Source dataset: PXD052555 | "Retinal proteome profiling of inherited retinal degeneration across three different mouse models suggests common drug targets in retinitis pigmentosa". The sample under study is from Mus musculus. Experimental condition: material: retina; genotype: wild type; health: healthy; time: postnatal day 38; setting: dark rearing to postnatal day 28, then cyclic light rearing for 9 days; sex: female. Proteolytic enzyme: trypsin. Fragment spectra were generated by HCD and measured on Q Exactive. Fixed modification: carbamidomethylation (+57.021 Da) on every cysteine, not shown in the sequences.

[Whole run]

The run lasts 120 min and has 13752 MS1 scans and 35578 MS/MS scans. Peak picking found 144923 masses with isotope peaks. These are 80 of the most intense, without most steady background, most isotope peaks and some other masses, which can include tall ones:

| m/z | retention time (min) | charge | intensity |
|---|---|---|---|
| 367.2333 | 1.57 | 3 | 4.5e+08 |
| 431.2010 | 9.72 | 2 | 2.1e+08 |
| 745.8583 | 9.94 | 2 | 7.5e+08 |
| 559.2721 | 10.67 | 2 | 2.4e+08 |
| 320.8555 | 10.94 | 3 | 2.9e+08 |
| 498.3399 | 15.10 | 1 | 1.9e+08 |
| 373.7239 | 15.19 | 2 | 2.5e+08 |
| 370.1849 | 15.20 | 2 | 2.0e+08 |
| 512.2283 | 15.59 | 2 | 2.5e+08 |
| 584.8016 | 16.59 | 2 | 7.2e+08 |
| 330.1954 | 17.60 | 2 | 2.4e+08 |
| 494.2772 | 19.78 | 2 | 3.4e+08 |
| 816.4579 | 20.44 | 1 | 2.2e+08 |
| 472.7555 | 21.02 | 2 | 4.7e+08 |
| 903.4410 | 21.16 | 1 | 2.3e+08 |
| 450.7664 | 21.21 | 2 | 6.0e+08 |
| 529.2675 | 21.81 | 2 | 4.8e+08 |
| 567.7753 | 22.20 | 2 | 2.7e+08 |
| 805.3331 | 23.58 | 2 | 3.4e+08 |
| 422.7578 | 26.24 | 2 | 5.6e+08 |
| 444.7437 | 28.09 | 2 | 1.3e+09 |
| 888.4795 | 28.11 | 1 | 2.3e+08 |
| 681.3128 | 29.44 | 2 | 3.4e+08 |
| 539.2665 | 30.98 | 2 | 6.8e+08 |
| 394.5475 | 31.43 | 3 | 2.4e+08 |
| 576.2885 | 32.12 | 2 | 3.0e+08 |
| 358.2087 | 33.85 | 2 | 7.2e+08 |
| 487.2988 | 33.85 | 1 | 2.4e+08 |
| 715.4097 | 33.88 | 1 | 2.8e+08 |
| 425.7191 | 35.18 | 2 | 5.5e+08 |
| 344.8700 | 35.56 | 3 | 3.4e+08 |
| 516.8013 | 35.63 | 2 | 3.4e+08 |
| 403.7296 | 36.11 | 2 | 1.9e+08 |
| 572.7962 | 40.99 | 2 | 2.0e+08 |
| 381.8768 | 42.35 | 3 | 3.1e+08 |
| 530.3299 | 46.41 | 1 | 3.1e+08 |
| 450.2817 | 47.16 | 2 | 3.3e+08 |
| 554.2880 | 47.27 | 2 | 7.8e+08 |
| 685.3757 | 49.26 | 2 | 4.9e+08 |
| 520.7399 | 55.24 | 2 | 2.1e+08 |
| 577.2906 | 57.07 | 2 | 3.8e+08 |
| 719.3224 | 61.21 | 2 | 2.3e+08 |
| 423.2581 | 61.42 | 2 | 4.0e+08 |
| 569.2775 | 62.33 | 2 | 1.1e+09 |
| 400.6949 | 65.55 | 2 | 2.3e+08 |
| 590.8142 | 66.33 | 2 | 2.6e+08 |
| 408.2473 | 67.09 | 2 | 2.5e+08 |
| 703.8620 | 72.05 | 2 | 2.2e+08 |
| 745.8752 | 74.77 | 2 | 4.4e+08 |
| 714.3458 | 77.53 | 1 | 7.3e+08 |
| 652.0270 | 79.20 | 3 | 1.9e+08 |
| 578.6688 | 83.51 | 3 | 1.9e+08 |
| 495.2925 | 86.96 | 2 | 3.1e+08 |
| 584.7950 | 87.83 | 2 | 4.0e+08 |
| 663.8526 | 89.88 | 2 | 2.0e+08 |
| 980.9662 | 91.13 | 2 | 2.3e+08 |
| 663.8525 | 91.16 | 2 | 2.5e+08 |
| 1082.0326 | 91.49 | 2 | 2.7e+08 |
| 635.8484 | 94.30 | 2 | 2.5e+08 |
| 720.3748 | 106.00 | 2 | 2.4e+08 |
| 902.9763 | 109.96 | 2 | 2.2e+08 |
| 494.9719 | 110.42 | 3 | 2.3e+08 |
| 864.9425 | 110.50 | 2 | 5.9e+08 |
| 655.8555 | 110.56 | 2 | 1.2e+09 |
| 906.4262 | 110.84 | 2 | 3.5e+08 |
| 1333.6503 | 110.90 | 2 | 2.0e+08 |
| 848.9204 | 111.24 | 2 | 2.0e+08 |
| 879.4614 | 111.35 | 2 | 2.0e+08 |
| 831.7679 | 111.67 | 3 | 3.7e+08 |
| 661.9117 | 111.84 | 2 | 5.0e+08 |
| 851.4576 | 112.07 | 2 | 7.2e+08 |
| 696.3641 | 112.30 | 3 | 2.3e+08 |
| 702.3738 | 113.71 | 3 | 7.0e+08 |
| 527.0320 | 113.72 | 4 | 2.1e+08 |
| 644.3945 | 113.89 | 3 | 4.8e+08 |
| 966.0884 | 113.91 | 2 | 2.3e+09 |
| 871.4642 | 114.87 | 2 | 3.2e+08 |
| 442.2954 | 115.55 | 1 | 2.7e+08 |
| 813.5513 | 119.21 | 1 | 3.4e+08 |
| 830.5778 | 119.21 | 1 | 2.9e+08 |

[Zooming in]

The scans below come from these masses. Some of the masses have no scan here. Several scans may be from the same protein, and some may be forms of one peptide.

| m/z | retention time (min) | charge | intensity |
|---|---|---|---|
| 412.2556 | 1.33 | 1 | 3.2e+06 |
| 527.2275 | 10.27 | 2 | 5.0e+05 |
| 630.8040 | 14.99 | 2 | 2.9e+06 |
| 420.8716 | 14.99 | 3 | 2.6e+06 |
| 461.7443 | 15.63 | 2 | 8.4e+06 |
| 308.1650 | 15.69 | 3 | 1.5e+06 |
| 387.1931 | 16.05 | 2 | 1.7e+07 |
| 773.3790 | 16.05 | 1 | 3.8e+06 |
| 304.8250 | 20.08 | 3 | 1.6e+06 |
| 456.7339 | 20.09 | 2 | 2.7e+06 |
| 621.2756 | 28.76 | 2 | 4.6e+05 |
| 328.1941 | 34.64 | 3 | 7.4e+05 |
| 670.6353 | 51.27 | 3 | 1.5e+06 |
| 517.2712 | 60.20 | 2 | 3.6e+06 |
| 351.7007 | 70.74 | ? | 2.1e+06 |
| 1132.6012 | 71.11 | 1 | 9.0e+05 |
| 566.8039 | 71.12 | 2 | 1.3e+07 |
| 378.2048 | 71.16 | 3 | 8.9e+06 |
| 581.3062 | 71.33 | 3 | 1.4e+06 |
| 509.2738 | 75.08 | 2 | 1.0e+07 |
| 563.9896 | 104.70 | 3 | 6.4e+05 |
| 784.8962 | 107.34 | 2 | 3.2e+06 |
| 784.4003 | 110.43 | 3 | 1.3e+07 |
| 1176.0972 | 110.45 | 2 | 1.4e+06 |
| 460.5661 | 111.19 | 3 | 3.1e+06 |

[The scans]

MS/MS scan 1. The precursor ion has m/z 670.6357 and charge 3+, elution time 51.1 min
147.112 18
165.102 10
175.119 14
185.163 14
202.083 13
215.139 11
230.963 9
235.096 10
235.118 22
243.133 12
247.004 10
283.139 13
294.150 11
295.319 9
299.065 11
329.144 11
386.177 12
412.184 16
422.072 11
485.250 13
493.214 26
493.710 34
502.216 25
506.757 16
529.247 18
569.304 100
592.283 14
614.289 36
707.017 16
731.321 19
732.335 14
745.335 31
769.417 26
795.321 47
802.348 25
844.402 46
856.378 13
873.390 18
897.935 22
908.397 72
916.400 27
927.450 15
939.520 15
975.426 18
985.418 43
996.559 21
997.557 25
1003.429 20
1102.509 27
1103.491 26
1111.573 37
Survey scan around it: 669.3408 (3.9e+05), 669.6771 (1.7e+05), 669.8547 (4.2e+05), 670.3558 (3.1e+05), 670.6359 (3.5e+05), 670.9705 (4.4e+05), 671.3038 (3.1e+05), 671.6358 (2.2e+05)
Leading candidate: NRDVEMGNSVIEENEM(ox)K
How sure: 99%
Close rivals: none close
From: Excitatory amino acid transporter 1 (Slc1a3, P56564)
Labelled peaks:
  147.11 y1
  202.08 internal NS
  215.14 internal IE-CO
  243.13 internal IE
  294.15 y2
  386.18 b3
  485.25 b4
  493.21 b9-H2O++
  493.71 b9-NH3++
  502.22 b9++
  614.29 b5
  731.32 y6-CH4SO
  745.34 b6
  795.32 y6
  802.35 b7
  844.40 y7-CH4SO
  908.40 y7
  916.40 b8
  985.42 b9-H2O
  1003.43 b9
  1102.51 b10

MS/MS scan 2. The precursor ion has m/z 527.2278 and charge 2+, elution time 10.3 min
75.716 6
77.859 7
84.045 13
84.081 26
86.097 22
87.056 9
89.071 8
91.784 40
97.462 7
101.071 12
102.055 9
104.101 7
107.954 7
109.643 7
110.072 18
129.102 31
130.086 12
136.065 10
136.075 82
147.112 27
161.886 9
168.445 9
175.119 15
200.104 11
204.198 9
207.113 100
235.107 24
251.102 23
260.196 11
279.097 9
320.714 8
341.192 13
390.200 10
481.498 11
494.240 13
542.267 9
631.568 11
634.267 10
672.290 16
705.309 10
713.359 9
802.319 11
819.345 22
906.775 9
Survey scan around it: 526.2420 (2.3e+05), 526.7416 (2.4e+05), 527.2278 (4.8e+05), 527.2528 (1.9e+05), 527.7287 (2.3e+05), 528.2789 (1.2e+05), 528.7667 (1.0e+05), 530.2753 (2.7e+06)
Leading candidate: AYNAEDNEK
How sure: 99%
Close rivals: none close
From: CXXC motif containing zinc binding protein (Czib, Q8BHG2)
Labelled peaks:
  84.05 Imm-E-H2O
  84.08 Imm-K-NH3
  87.06 Imm-N
  102.06 Imm-E
  129.10 y1-H2O
  130.09 y1-NH3
  136.08 Imm-Y
  147.11 y1
  207.11 a2
  235.11 b2
  390.20 y3
  634.27 y5
  705.31 y6
  802.32 y7-NH3
  819.35 y7

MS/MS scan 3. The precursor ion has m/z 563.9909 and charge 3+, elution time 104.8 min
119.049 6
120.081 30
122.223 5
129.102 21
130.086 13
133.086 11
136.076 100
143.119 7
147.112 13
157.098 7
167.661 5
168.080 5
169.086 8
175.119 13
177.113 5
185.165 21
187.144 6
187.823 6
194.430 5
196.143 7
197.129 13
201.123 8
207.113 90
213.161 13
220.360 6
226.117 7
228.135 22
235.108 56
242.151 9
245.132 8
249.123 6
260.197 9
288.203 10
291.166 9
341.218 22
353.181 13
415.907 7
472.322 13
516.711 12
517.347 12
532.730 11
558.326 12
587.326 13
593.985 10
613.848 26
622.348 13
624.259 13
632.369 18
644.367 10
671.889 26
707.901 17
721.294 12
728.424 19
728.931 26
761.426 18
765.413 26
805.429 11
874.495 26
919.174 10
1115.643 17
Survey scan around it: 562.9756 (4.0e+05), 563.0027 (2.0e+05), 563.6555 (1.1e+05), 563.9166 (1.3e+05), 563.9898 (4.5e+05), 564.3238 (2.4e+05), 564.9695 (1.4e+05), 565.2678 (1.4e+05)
Leading candidate: AYIVQLQIEDLTRK
How sure: 99%
Close rivals: none close
From: Splicing factor 1 (Sf1, Q64213)
Labelled peaks:
  129.10 y1-H2O
  130.09 y1-NH3
  136.08 Imm-Y
  147.11 y1
  185.17 internal IV-CO
  207.11 a2
  213.16 internal IV
  228.14 internal VQ
  235.11 b2
  242.15 internal QL
  341.22 internal IVQ
  517.35 y4
  558.33 y9++
  613.85 y10-NH3++
  622.35 y10++
  632.37 y5
  671.89 y11++
  728.42 y12++
  728.93 y12++ M+1
  761.43 y6
  874.50 y7
  1115.64 y9

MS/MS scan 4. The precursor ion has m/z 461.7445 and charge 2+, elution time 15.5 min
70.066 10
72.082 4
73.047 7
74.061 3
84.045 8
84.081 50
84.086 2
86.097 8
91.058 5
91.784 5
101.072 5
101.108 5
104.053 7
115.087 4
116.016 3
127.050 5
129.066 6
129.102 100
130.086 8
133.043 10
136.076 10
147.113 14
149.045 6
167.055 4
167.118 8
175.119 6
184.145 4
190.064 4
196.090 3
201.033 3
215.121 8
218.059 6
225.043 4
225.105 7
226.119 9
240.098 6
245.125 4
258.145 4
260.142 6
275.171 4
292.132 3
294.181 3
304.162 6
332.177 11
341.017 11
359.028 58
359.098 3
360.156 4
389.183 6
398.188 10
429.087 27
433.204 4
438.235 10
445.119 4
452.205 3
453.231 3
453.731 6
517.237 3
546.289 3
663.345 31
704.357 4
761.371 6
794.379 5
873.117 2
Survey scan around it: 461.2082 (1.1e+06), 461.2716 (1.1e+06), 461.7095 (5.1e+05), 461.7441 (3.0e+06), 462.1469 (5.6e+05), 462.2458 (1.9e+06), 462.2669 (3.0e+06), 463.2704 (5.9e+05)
Leading candidate: KMPQYQK
How sure: 99%
Close rivals: none close
From: Syntaxin-binding protein 1 (Stxbp1, O08599) (or a close relative)
Labelled peaks:
  70.07 Imm-P
  84.05 Imm-Q-NH3
  84.08 Imm-K-NH3
  101.07 Imm-Q
  101.11 a1
  104.05 Imm-M
  129.10 y1-H2O
  130.09 y1-NH3
  136.08 Imm-Y
  147.11 y1
  258.15 y2-NH3
  260.14 b2
  275.17 y2
  332.18 y5++
  389.18 y6-NH3++
  438.24 y3
  453.23 p-NH3++
  517.24 internal PQYQ
  663.35 y5
  794.38 y6

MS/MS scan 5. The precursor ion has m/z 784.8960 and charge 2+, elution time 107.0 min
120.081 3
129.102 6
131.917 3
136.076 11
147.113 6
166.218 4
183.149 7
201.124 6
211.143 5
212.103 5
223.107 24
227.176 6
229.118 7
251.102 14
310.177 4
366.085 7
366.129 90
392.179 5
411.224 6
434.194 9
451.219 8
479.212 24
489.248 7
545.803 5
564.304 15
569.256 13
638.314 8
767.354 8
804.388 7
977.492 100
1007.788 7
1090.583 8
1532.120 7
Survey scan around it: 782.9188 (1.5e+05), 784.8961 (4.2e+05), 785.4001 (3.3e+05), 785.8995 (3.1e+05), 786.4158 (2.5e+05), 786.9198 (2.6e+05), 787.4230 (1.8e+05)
Leading candidate: SYDLLPIENDVYK
How sure: 99%
Close rivals: none close
From: Syntaxin-binding protein 1 (Stxbp1, O08599)
Labelled peaks:
  129.10 y1-H2O
  136.08 Imm-Y
  147.11 y1
  183.15 internal LP-CO
  201.12 internal DL-CO
  211.14 internal LP
  223.11 a2
  227.18 internal LL
  229.12 internal DL
  251.10 b2
  310.18 y2
  366.13 b3
  392.18 internal YDL
  451.22 a4
  479.21 b4
  489.25 y8++
  545.80 y9++
  569.26 internal PIEND
  638.31 y5
  767.35 y6
  977.49 y8
  1090.58 y9

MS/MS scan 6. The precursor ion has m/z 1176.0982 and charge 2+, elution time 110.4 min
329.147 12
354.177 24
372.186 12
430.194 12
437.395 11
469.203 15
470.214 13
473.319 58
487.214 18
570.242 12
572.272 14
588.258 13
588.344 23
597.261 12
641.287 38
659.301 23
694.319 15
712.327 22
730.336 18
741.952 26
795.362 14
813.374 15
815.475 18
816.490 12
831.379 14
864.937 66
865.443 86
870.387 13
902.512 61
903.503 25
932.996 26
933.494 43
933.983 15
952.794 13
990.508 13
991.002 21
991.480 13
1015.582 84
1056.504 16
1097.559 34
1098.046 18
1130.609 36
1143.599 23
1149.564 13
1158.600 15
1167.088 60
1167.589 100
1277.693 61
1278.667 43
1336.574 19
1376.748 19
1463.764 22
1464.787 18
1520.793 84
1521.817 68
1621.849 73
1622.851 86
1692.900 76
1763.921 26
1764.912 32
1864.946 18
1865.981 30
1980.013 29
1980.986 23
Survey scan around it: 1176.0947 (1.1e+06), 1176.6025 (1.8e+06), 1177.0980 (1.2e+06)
Leading candidate: GTGGVDTAATGSVFDISNLDRLGK
How sure: 99%
Close rivals: none close
From: Creatine kinase U-type, mitochondrial (Ckmt1, P30275)
Labelled peaks:
  329.15 internal GGVD
  354.18 b5-H2O
  372.19 b5
  430.19 internal DISN
  469.20 b6-H2O
  473.32 y4
  487.21 b6
  570.24 b7-H2O
  588.26 b7
  588.34 y5
  641.29 b8-H2O
  659.30 b8
  712.33 b9-H2O
  730.34 b9
  813.37 b10-H2O
  815.48 y7
  831.38 b10
  870.39 b11-H2O
  902.51 y8
  933.00 y18++
  933.49 y18++ M+1
  990.51 y19++
  991.00 y19++ M+1
  1015.58 y9
  1056.50 b13-H2O
  1130.61 y10
  1167.09 p-H2O++
  1167.59 p-NH3++
  1277.69 y11
  1376.75 y12
  1463.76 y13
  1520.79 y14
  1621.85 y15
  1622.85 y15 M+1
  1692.90 y16
  1763.92 y17
  1764.91 y17 M+1
  1864.95 y18
  1980.01 y19

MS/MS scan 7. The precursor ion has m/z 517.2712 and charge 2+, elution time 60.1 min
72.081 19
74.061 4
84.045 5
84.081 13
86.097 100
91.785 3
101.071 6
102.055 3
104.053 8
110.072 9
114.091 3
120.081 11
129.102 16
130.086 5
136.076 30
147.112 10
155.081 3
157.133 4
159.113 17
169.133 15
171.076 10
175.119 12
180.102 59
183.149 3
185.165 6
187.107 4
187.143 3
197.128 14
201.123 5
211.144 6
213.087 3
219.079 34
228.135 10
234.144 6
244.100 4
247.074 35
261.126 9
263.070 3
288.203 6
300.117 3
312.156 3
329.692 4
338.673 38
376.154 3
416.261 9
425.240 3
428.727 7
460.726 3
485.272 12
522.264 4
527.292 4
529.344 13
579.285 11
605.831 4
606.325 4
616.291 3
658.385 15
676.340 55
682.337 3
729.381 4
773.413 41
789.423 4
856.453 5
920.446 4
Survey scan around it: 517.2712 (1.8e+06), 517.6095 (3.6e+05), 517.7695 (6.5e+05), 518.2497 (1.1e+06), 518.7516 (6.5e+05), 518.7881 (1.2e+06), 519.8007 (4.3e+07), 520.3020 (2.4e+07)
Leading candidate: LM(ox)DELQLR
How sure: 99%
Close rivals: none close
From: Rod outer segment membrane protein 1 (Rom1, P32958)
Labelled peaks:
  84.05 Imm-E-H2O
  86.10 Imm-L/I
  101.07 Imm-Q
  102.06 Imm-E
  104.05 Imm-M
  175.12 y1
  197.13 b2-CH4SO
  261.13 b2
  288.20 y2
  312.16 b3-CH4SO
  329.69 y5++
  376.15 b3
  416.26 y3
  428.73 y7-CH4SO++
  460.73 y7++
  485.27 p-CH4SO++
  529.34 y4
  658.39 y5
  682.34 b6-CH4SO
  773.41 y6
  856.45 y7-CH4SO
  920.45 y7
Probable co-eluting peptide: DMLPGSYPR, 2+, precursor 518.25. Ions: b2 247.07, y4 522.26, y5 579.29, y6 676.34, y7 789.42

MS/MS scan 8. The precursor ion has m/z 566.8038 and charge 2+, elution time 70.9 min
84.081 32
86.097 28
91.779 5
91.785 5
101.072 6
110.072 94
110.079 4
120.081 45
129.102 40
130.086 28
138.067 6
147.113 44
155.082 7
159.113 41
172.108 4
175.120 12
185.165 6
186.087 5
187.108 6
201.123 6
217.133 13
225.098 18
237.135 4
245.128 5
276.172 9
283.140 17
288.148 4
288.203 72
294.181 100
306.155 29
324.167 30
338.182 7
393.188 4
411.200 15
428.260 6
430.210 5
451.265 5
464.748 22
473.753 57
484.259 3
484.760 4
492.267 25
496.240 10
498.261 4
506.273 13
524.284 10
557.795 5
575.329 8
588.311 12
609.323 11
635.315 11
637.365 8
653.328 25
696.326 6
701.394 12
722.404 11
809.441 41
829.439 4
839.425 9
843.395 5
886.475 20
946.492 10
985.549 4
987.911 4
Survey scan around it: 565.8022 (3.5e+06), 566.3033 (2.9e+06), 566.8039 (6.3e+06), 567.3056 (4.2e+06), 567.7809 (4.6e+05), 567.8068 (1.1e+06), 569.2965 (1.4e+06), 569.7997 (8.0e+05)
Leading candidate: SVHSLISDFK
How sure: 99%
Close rivals: none close
From: Syntaxin-binding protein 1 (Stxbp1, O08599)
Labelled peaks:
  84.08 Imm-K-NH3
  86.10 Imm-L/I
  110.07 Imm-H
  120.08 Imm-F
  129.10 y1-H2O
  130.09 y1-NH3
  147.11 y1
  159.11 a2
  187.11 b2
  201.12 internal SL
  225.10 internal HS
  237.14 internal VH
  276.17 y2-H2O
  294.18 y2
  306.16 b3-H2O
  324.17 b3
  338.18 internal HSL
  393.19 b4-H2O
  411.20 b4
  451.27 internal HSLI
  464.75 y8-H2O++
  473.75 y8++
  496.24 y4
  506.27 b5-H2O
  524.28 b5
  557.80 p-H2O++
  609.32 y5
  637.37 b6
  722.40 y6
  809.44 y7
  839.43 b8
  946.49 y8
Probable co-eluting peptide: FPGQLNADLR, 2+, precursor 565.80. Ions: y1 175.12, b2 245.13, y2 288.20, b4 430.21, y5 588.31, y6 701.39, b8 843.40, y8 886.48

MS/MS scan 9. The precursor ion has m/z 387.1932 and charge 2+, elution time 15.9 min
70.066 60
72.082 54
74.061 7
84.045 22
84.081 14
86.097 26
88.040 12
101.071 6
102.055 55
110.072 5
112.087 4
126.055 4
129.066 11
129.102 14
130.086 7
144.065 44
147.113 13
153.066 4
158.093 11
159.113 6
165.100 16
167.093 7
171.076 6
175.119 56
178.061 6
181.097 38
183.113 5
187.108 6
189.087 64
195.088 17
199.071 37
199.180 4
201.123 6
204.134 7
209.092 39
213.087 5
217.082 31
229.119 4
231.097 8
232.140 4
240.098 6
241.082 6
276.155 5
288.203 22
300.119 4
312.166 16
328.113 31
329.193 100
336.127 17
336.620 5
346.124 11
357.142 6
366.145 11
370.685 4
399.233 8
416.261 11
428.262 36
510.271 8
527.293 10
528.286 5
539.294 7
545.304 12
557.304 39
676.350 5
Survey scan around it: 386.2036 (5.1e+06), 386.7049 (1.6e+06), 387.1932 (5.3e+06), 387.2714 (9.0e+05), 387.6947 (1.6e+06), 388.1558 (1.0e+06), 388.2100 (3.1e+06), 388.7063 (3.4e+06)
Leading candidate: DTEVPGR
How sure: 99%
Close rivals: none close
From: Rod outer segment membrane protein 1 (Rom1, P32958)
Labelled peaks:
  70.07 Imm-P
  72.08 Imm-V
  74.06 Imm-T
  84.05 Imm-E-H2O
  88.04 a1
  102.06 Imm-E
  112.09 Imm-R-NH3
  158.09 y1-NH3
  175.12 y1
  189.09 a2
  199.07 b2-H2O
  201.12 internal EV-CO
  213.09 internal TE-H2O
  217.08 b2
  229.12 internal EV
  231.10 internal TE
  232.14 y2
  312.17 y3-NH3
  328.11 b3-H2O
  329.19 y3
  346.12 b3
  428.26 y4
  539.29 y5-H2O
  557.30 y5

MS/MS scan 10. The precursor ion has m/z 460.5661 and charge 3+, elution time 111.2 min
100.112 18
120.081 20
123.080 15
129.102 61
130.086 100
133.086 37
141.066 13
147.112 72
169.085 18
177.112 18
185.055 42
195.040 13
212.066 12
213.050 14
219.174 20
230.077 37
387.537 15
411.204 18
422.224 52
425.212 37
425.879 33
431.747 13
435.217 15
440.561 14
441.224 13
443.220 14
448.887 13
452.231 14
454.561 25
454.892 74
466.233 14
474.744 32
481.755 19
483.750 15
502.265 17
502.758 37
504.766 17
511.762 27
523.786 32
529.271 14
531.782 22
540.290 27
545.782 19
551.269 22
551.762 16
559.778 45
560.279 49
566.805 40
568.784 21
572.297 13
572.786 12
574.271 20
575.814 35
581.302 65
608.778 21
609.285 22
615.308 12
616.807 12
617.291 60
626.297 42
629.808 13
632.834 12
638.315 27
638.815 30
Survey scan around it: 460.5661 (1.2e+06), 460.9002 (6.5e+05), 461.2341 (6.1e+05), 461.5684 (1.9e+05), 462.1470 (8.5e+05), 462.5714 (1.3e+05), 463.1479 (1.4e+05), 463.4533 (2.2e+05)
Leading candidate: DNALLAQLIQDK plus a calcium ion in place of two protons (+37.947 Da), site not determined
How sure: 35%
Close rivals: none close
From: Syntaxin-binding protein 1 (Stxbp1, O08599), if the peptide is right
Labelled peaks:
  129.10 y1-H2O
  130.09 y1-NH3
  147.11 y1
  212.07 b2-H2O
  213.05 b2-NH3
  230.08 b2
  422.22 y11+++
  454.56 p-H2O+++
  454.89 p-NH3+++
  474.74 y8-H2O++
  483.75 y8++
  531.78 y9-NH3++
  540.29 y9++
  566.81 y10-H2O++
  575.81 y10++
  581.30 b6-NH3
  632.83 y11++

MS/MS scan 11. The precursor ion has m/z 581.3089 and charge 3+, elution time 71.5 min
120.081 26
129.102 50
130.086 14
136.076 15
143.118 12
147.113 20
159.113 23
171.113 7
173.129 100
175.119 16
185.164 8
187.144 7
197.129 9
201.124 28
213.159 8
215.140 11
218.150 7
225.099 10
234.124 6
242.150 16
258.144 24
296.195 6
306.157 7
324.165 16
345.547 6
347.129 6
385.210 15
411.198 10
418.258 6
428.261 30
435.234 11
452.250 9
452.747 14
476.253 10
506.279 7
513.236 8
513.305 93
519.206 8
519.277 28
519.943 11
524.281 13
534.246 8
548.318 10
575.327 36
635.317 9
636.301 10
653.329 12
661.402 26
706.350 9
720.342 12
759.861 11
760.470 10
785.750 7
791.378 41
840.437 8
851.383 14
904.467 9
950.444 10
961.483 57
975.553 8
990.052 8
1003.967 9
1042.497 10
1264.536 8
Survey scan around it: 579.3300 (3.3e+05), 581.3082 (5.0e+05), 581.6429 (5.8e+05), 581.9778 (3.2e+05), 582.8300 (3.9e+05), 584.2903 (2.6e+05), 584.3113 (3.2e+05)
Against scan 8, the neutral mass is about 609.31 Da heavier. Recurring here: that scan's b3, b4, b5 and y1.
Leading candidate: SVHSLISDFKDPPTAK
How sure: 90%
Close rivals: none close
From: Syntaxin-binding protein 1 (Stxbp1, O08599)
Labelled peaks:
  120.08 Imm-F
  129.10 y1-H2O
  130.09 y1-NH3
  147.11 y1
  159.11 a2
  201.12 y2-NH3
  218.15 y2
  306.16 b3-H2O
  324.17 b3
  411.20 b4
  452.25 y8++
  513.31 y5
  519.28 y14+++
  524.28 b5

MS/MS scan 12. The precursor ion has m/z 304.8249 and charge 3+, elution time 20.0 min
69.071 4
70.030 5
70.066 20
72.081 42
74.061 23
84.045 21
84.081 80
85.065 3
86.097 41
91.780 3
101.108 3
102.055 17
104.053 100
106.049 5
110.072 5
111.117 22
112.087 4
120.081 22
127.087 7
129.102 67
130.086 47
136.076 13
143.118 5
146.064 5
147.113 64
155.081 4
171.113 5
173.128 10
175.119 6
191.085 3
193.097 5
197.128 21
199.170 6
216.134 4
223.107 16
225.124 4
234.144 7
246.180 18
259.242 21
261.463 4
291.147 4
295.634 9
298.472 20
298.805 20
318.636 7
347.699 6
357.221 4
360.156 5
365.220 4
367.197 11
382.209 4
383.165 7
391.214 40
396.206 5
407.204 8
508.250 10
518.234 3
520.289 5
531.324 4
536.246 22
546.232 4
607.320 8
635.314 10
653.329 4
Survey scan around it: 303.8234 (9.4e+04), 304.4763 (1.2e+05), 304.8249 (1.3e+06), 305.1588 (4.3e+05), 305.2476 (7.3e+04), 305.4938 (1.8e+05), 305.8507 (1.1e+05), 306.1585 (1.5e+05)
Leading candidate: MSYREVK
How sure: 99%
Close rivals: none close
From: Excitatory amino acid transporter 1 (Slc1a3, P56564)
Labelled peaks:
  72.08 Imm-V
  74.06 y1++
  84.05 Imm-E-H2O
  84.08 Imm-K-NH3
  101.11 Imm-K
  102.06 Imm-E
  104.05 Imm-M
  112.09 Imm-R-NH3
  129.10 y1-H2O
  130.09 y1-NH3
  136.08 Imm-Y
  147.11 y1
  191.09 a2
  246.18 y2
  347.70 y5++
  382.21 y6-H2O++
  391.21 y6++
  407.20 internal SYR
  531.32 y4
  536.25 internal SYRE

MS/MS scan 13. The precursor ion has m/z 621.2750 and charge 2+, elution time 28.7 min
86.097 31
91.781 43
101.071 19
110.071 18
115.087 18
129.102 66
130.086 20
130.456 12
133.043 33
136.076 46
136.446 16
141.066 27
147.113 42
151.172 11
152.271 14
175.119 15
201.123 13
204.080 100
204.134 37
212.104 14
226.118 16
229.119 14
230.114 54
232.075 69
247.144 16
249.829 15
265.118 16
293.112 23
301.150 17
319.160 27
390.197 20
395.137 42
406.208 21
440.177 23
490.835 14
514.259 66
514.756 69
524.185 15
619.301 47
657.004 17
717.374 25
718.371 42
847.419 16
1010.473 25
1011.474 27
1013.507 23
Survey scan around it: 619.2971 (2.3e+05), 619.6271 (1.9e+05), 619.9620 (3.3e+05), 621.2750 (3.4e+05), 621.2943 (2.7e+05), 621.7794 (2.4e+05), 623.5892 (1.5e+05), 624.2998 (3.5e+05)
Leading candidate: CAYEVTQAN(deam)GK
How sure: 99%
Close rivals: none close
From: Syntaxin-binding protein 1 (Stxbp1, O08599)
Labelled peaks:
  101.07 Imm-Q
  129.10 y1-H2O
  130.09 y1-NH3
  133.04 a1
  136.08 Imm-Y
  147.11 y1
  201.12 internal VT
  204.08 a2
  204.13 y2
  212.10 internal TQ-H2O
  229.12 internal EV
  230.11 internal TQ
  232.08 b2
  265.12 internal YE-CO
  293.11 internal YE
  301.15 y6-H2O++
  319.16 y3
  390.20 y4
  395.14 b3
  524.19 b4
  619.30 y6
  718.37 y7
  847.42 y8
  1010.47 y9
  1011.47 y9 M+1

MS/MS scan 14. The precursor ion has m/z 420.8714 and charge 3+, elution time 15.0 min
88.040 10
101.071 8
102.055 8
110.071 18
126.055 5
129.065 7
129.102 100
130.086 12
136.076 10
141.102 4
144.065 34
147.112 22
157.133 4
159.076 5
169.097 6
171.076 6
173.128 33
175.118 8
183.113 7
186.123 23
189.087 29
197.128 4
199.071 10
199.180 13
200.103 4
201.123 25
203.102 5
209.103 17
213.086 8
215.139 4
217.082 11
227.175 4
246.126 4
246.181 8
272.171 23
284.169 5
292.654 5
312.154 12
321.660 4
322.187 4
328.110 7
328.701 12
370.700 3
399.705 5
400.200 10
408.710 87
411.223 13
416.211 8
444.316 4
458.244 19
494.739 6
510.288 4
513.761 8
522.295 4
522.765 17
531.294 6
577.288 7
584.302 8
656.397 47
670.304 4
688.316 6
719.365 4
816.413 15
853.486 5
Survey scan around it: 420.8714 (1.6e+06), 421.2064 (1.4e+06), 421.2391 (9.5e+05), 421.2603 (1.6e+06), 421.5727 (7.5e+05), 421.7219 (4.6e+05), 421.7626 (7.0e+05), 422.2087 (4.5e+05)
Compared with scan 9, the neutral mass is about 487.22 Da heavier. Recurring here: scan 9's b2. Moved by the same mass: scan 9's y2 to 719.37 (y6 here), y3 to 816.41 (y7 here).
Leading candidate: DTEVPGRCQAK
How sure: 99%
Close rivals: none close
From: Rod outer segment membrane protein 1 (Rom1, P32958)
Labelled peaks:
  88.04 a1
  101.07 Imm-Q
  102.06 Imm-E
  129.10 y1-H2O
  130.09 y1-NH3
  147.11 y1
  189.09 a2
  199.07 b2-H2O
  201.12 y2-NH3
  217.08 b2
  328.11 b3-H2O
  400.20 y7-NH3++
  408.71 y7++
  458.24 y8++
  513.76 y9-H2O++
  522.77 y9++
  670.30 internal PGRCQA
  719.37 y6
  816.41 y7

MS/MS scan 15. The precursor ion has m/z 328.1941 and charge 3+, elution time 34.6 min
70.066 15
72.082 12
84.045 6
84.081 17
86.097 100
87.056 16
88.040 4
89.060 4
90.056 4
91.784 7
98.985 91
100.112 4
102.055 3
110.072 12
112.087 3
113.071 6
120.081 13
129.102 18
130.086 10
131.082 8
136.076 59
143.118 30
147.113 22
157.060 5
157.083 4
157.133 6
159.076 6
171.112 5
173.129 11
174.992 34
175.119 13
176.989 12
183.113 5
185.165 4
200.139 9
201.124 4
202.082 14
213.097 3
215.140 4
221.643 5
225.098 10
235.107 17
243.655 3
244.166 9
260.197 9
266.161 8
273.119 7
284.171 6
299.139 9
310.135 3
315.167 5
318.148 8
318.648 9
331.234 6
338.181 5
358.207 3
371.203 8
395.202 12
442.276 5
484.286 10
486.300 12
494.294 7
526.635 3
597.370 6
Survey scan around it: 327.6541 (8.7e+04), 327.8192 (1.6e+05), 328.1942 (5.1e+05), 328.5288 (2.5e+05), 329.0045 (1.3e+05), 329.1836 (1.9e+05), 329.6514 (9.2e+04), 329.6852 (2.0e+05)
Leading candidate: ASNLLLSHK
How sure: 99%
Close rivals: none close
From: Serine/threonine-protein kinase VRK1 (Vrk1, Q80X41)
Labelled peaks:
  84.08 Imm-K-NH3
  86.10 Imm-L/I
  87.06 Imm-N
  110.07 Imm-H
  129.10 y1-H2O
  130.09 y1-NH3
  131.08 a2
  147.11 y1
  159.08 b2
  266.16 y2-H2O
  273.12 b3
  284.17 y2
  315.17 internal SNL
  338.18 internal LSH
  371.20 y3
  484.29 y4
  597.37 y5

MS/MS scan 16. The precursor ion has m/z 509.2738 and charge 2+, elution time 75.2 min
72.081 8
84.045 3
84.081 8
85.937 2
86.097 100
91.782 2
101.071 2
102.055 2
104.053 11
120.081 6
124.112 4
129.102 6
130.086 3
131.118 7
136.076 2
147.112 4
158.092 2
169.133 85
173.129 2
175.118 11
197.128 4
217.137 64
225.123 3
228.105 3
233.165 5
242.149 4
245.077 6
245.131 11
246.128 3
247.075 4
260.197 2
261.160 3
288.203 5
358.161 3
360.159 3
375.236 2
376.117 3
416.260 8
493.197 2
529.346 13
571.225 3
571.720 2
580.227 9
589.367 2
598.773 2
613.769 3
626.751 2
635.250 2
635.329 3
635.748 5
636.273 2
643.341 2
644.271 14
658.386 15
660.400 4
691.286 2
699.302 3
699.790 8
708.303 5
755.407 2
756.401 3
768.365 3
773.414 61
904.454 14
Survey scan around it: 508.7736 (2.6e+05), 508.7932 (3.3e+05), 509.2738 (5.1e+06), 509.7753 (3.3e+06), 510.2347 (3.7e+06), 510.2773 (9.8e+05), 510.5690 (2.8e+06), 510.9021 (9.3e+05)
Against scan 7, this peptide measures about 15.99 Da lighter. Shared peaks include that scan's y1, y2, y3, y4, y5 and y6. Shifted by that mass: scan 7's b2 to 245.13, b3 to 360.16, y7 to 904.45.
Leading candidate: LMDELQLR
How sure: 99%
Close rivals: none close
From: Rod outer segment membrane protein 1 (Rom1, P32958)
Labelled peaks:
  84.05 Imm-E-H2O
  86.10 Imm-L/I
  101.07 Imm-Q
  102.06 Imm-E
  104.05 Imm-M
  158.09 y1-NH3
  175.12 y1
  217.14 a2
  242.15 internal LQ
  245.08 internal DE
  245.13 b2
  247.08 internal MD
  288.20 y2
  358.16 internal DEL
  360.16 b3
  376.12 internal MDE
  416.26 y3
  529.35 y4
  658.39 y5
  755.41 y6-H2O
  773.41 y6
  904.45 y7

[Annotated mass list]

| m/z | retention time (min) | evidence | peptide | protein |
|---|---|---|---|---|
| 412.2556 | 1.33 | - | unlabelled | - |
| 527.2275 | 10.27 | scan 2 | AYNAEDNEK | Czib |
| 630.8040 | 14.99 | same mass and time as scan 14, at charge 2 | DTEVPGRCQAK | Rom1 |
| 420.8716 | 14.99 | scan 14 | DTEVPGRCQAK | Rom1 |
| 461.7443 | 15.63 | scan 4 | KMPQYQK | Stxbp1 (or a close relative) |
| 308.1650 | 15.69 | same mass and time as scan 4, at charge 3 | KMPQYQK | Stxbp1 (or a close relative) |
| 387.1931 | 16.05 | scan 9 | DTEVPGR | Rom1 |
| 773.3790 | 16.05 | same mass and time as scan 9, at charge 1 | DTEVPGR | Rom1 |
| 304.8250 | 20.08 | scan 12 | MSYREVK | Slc1a3 |
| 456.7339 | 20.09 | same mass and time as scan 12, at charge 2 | MSYREVK | Slc1a3 |
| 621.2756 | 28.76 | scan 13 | CAYEVTQAN(deam)GK | Stxbp1 |
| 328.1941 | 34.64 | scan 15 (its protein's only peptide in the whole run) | ASNLLLSHK | Vrk1 (rests on one peptide) |
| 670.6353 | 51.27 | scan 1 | NRDVEMGNSVIEENEM(ox)K | Slc1a3 |
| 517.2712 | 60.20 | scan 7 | LM(ox)DELQLR | Rom1 |
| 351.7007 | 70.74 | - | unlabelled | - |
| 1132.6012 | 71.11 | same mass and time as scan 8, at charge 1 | SVHSLISDFK | Stxbp1 |
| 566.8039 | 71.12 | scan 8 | SVHSLISDFK | Stxbp1 |
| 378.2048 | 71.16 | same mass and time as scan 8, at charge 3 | SVHSLISDFK | Stxbp1 |
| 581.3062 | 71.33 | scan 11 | SVHSLISDFKDPPTAK | Stxbp1 |
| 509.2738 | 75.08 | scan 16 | LMDELQLR | Rom1 |
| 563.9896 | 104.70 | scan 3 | AYIVQLQIEDLTRK | Sf1 |
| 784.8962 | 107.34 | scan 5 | SYDLLPIENDVYK | Stxbp1 |
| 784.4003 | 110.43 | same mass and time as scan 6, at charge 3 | GTGGVDTAATGSVFDISNLDRLGK | Ckmt1 |
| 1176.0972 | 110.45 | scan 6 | GTGGVDTAATGSVFDISNLDRLGK | Ckmt1 |
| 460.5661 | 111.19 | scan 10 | DNALLAQLIQDK + a calcium ion in place of two protons (+37.947 Da) (site open) (only a guess) | Stxbp1, if the peptide is right |

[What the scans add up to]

- Scans 1 and 12: 2 peptides of Excitatory amino acid transporter 1 (Slc1a3, P56564). These scans cover residues 73-79 and 504-520 of its 543 residues.
- Scans 4, 5, 8, 11 and 13: 5 peptides of Syntaxin-binding protein 1 (Stxbp1, O08599). These scans cover residues 83-98, 253-265, 333-339 and 552-562 of its 594 residues. 1 of the peptides could also come from a close relative. Scan 10 may belong here too.
- Scans 7, 9, 14 and 16: 3 peptides of Rod outer segment membrane protein 1 (Rom1, P32958). These scans cover residues 146-156 and 158-165 of its 351 residues.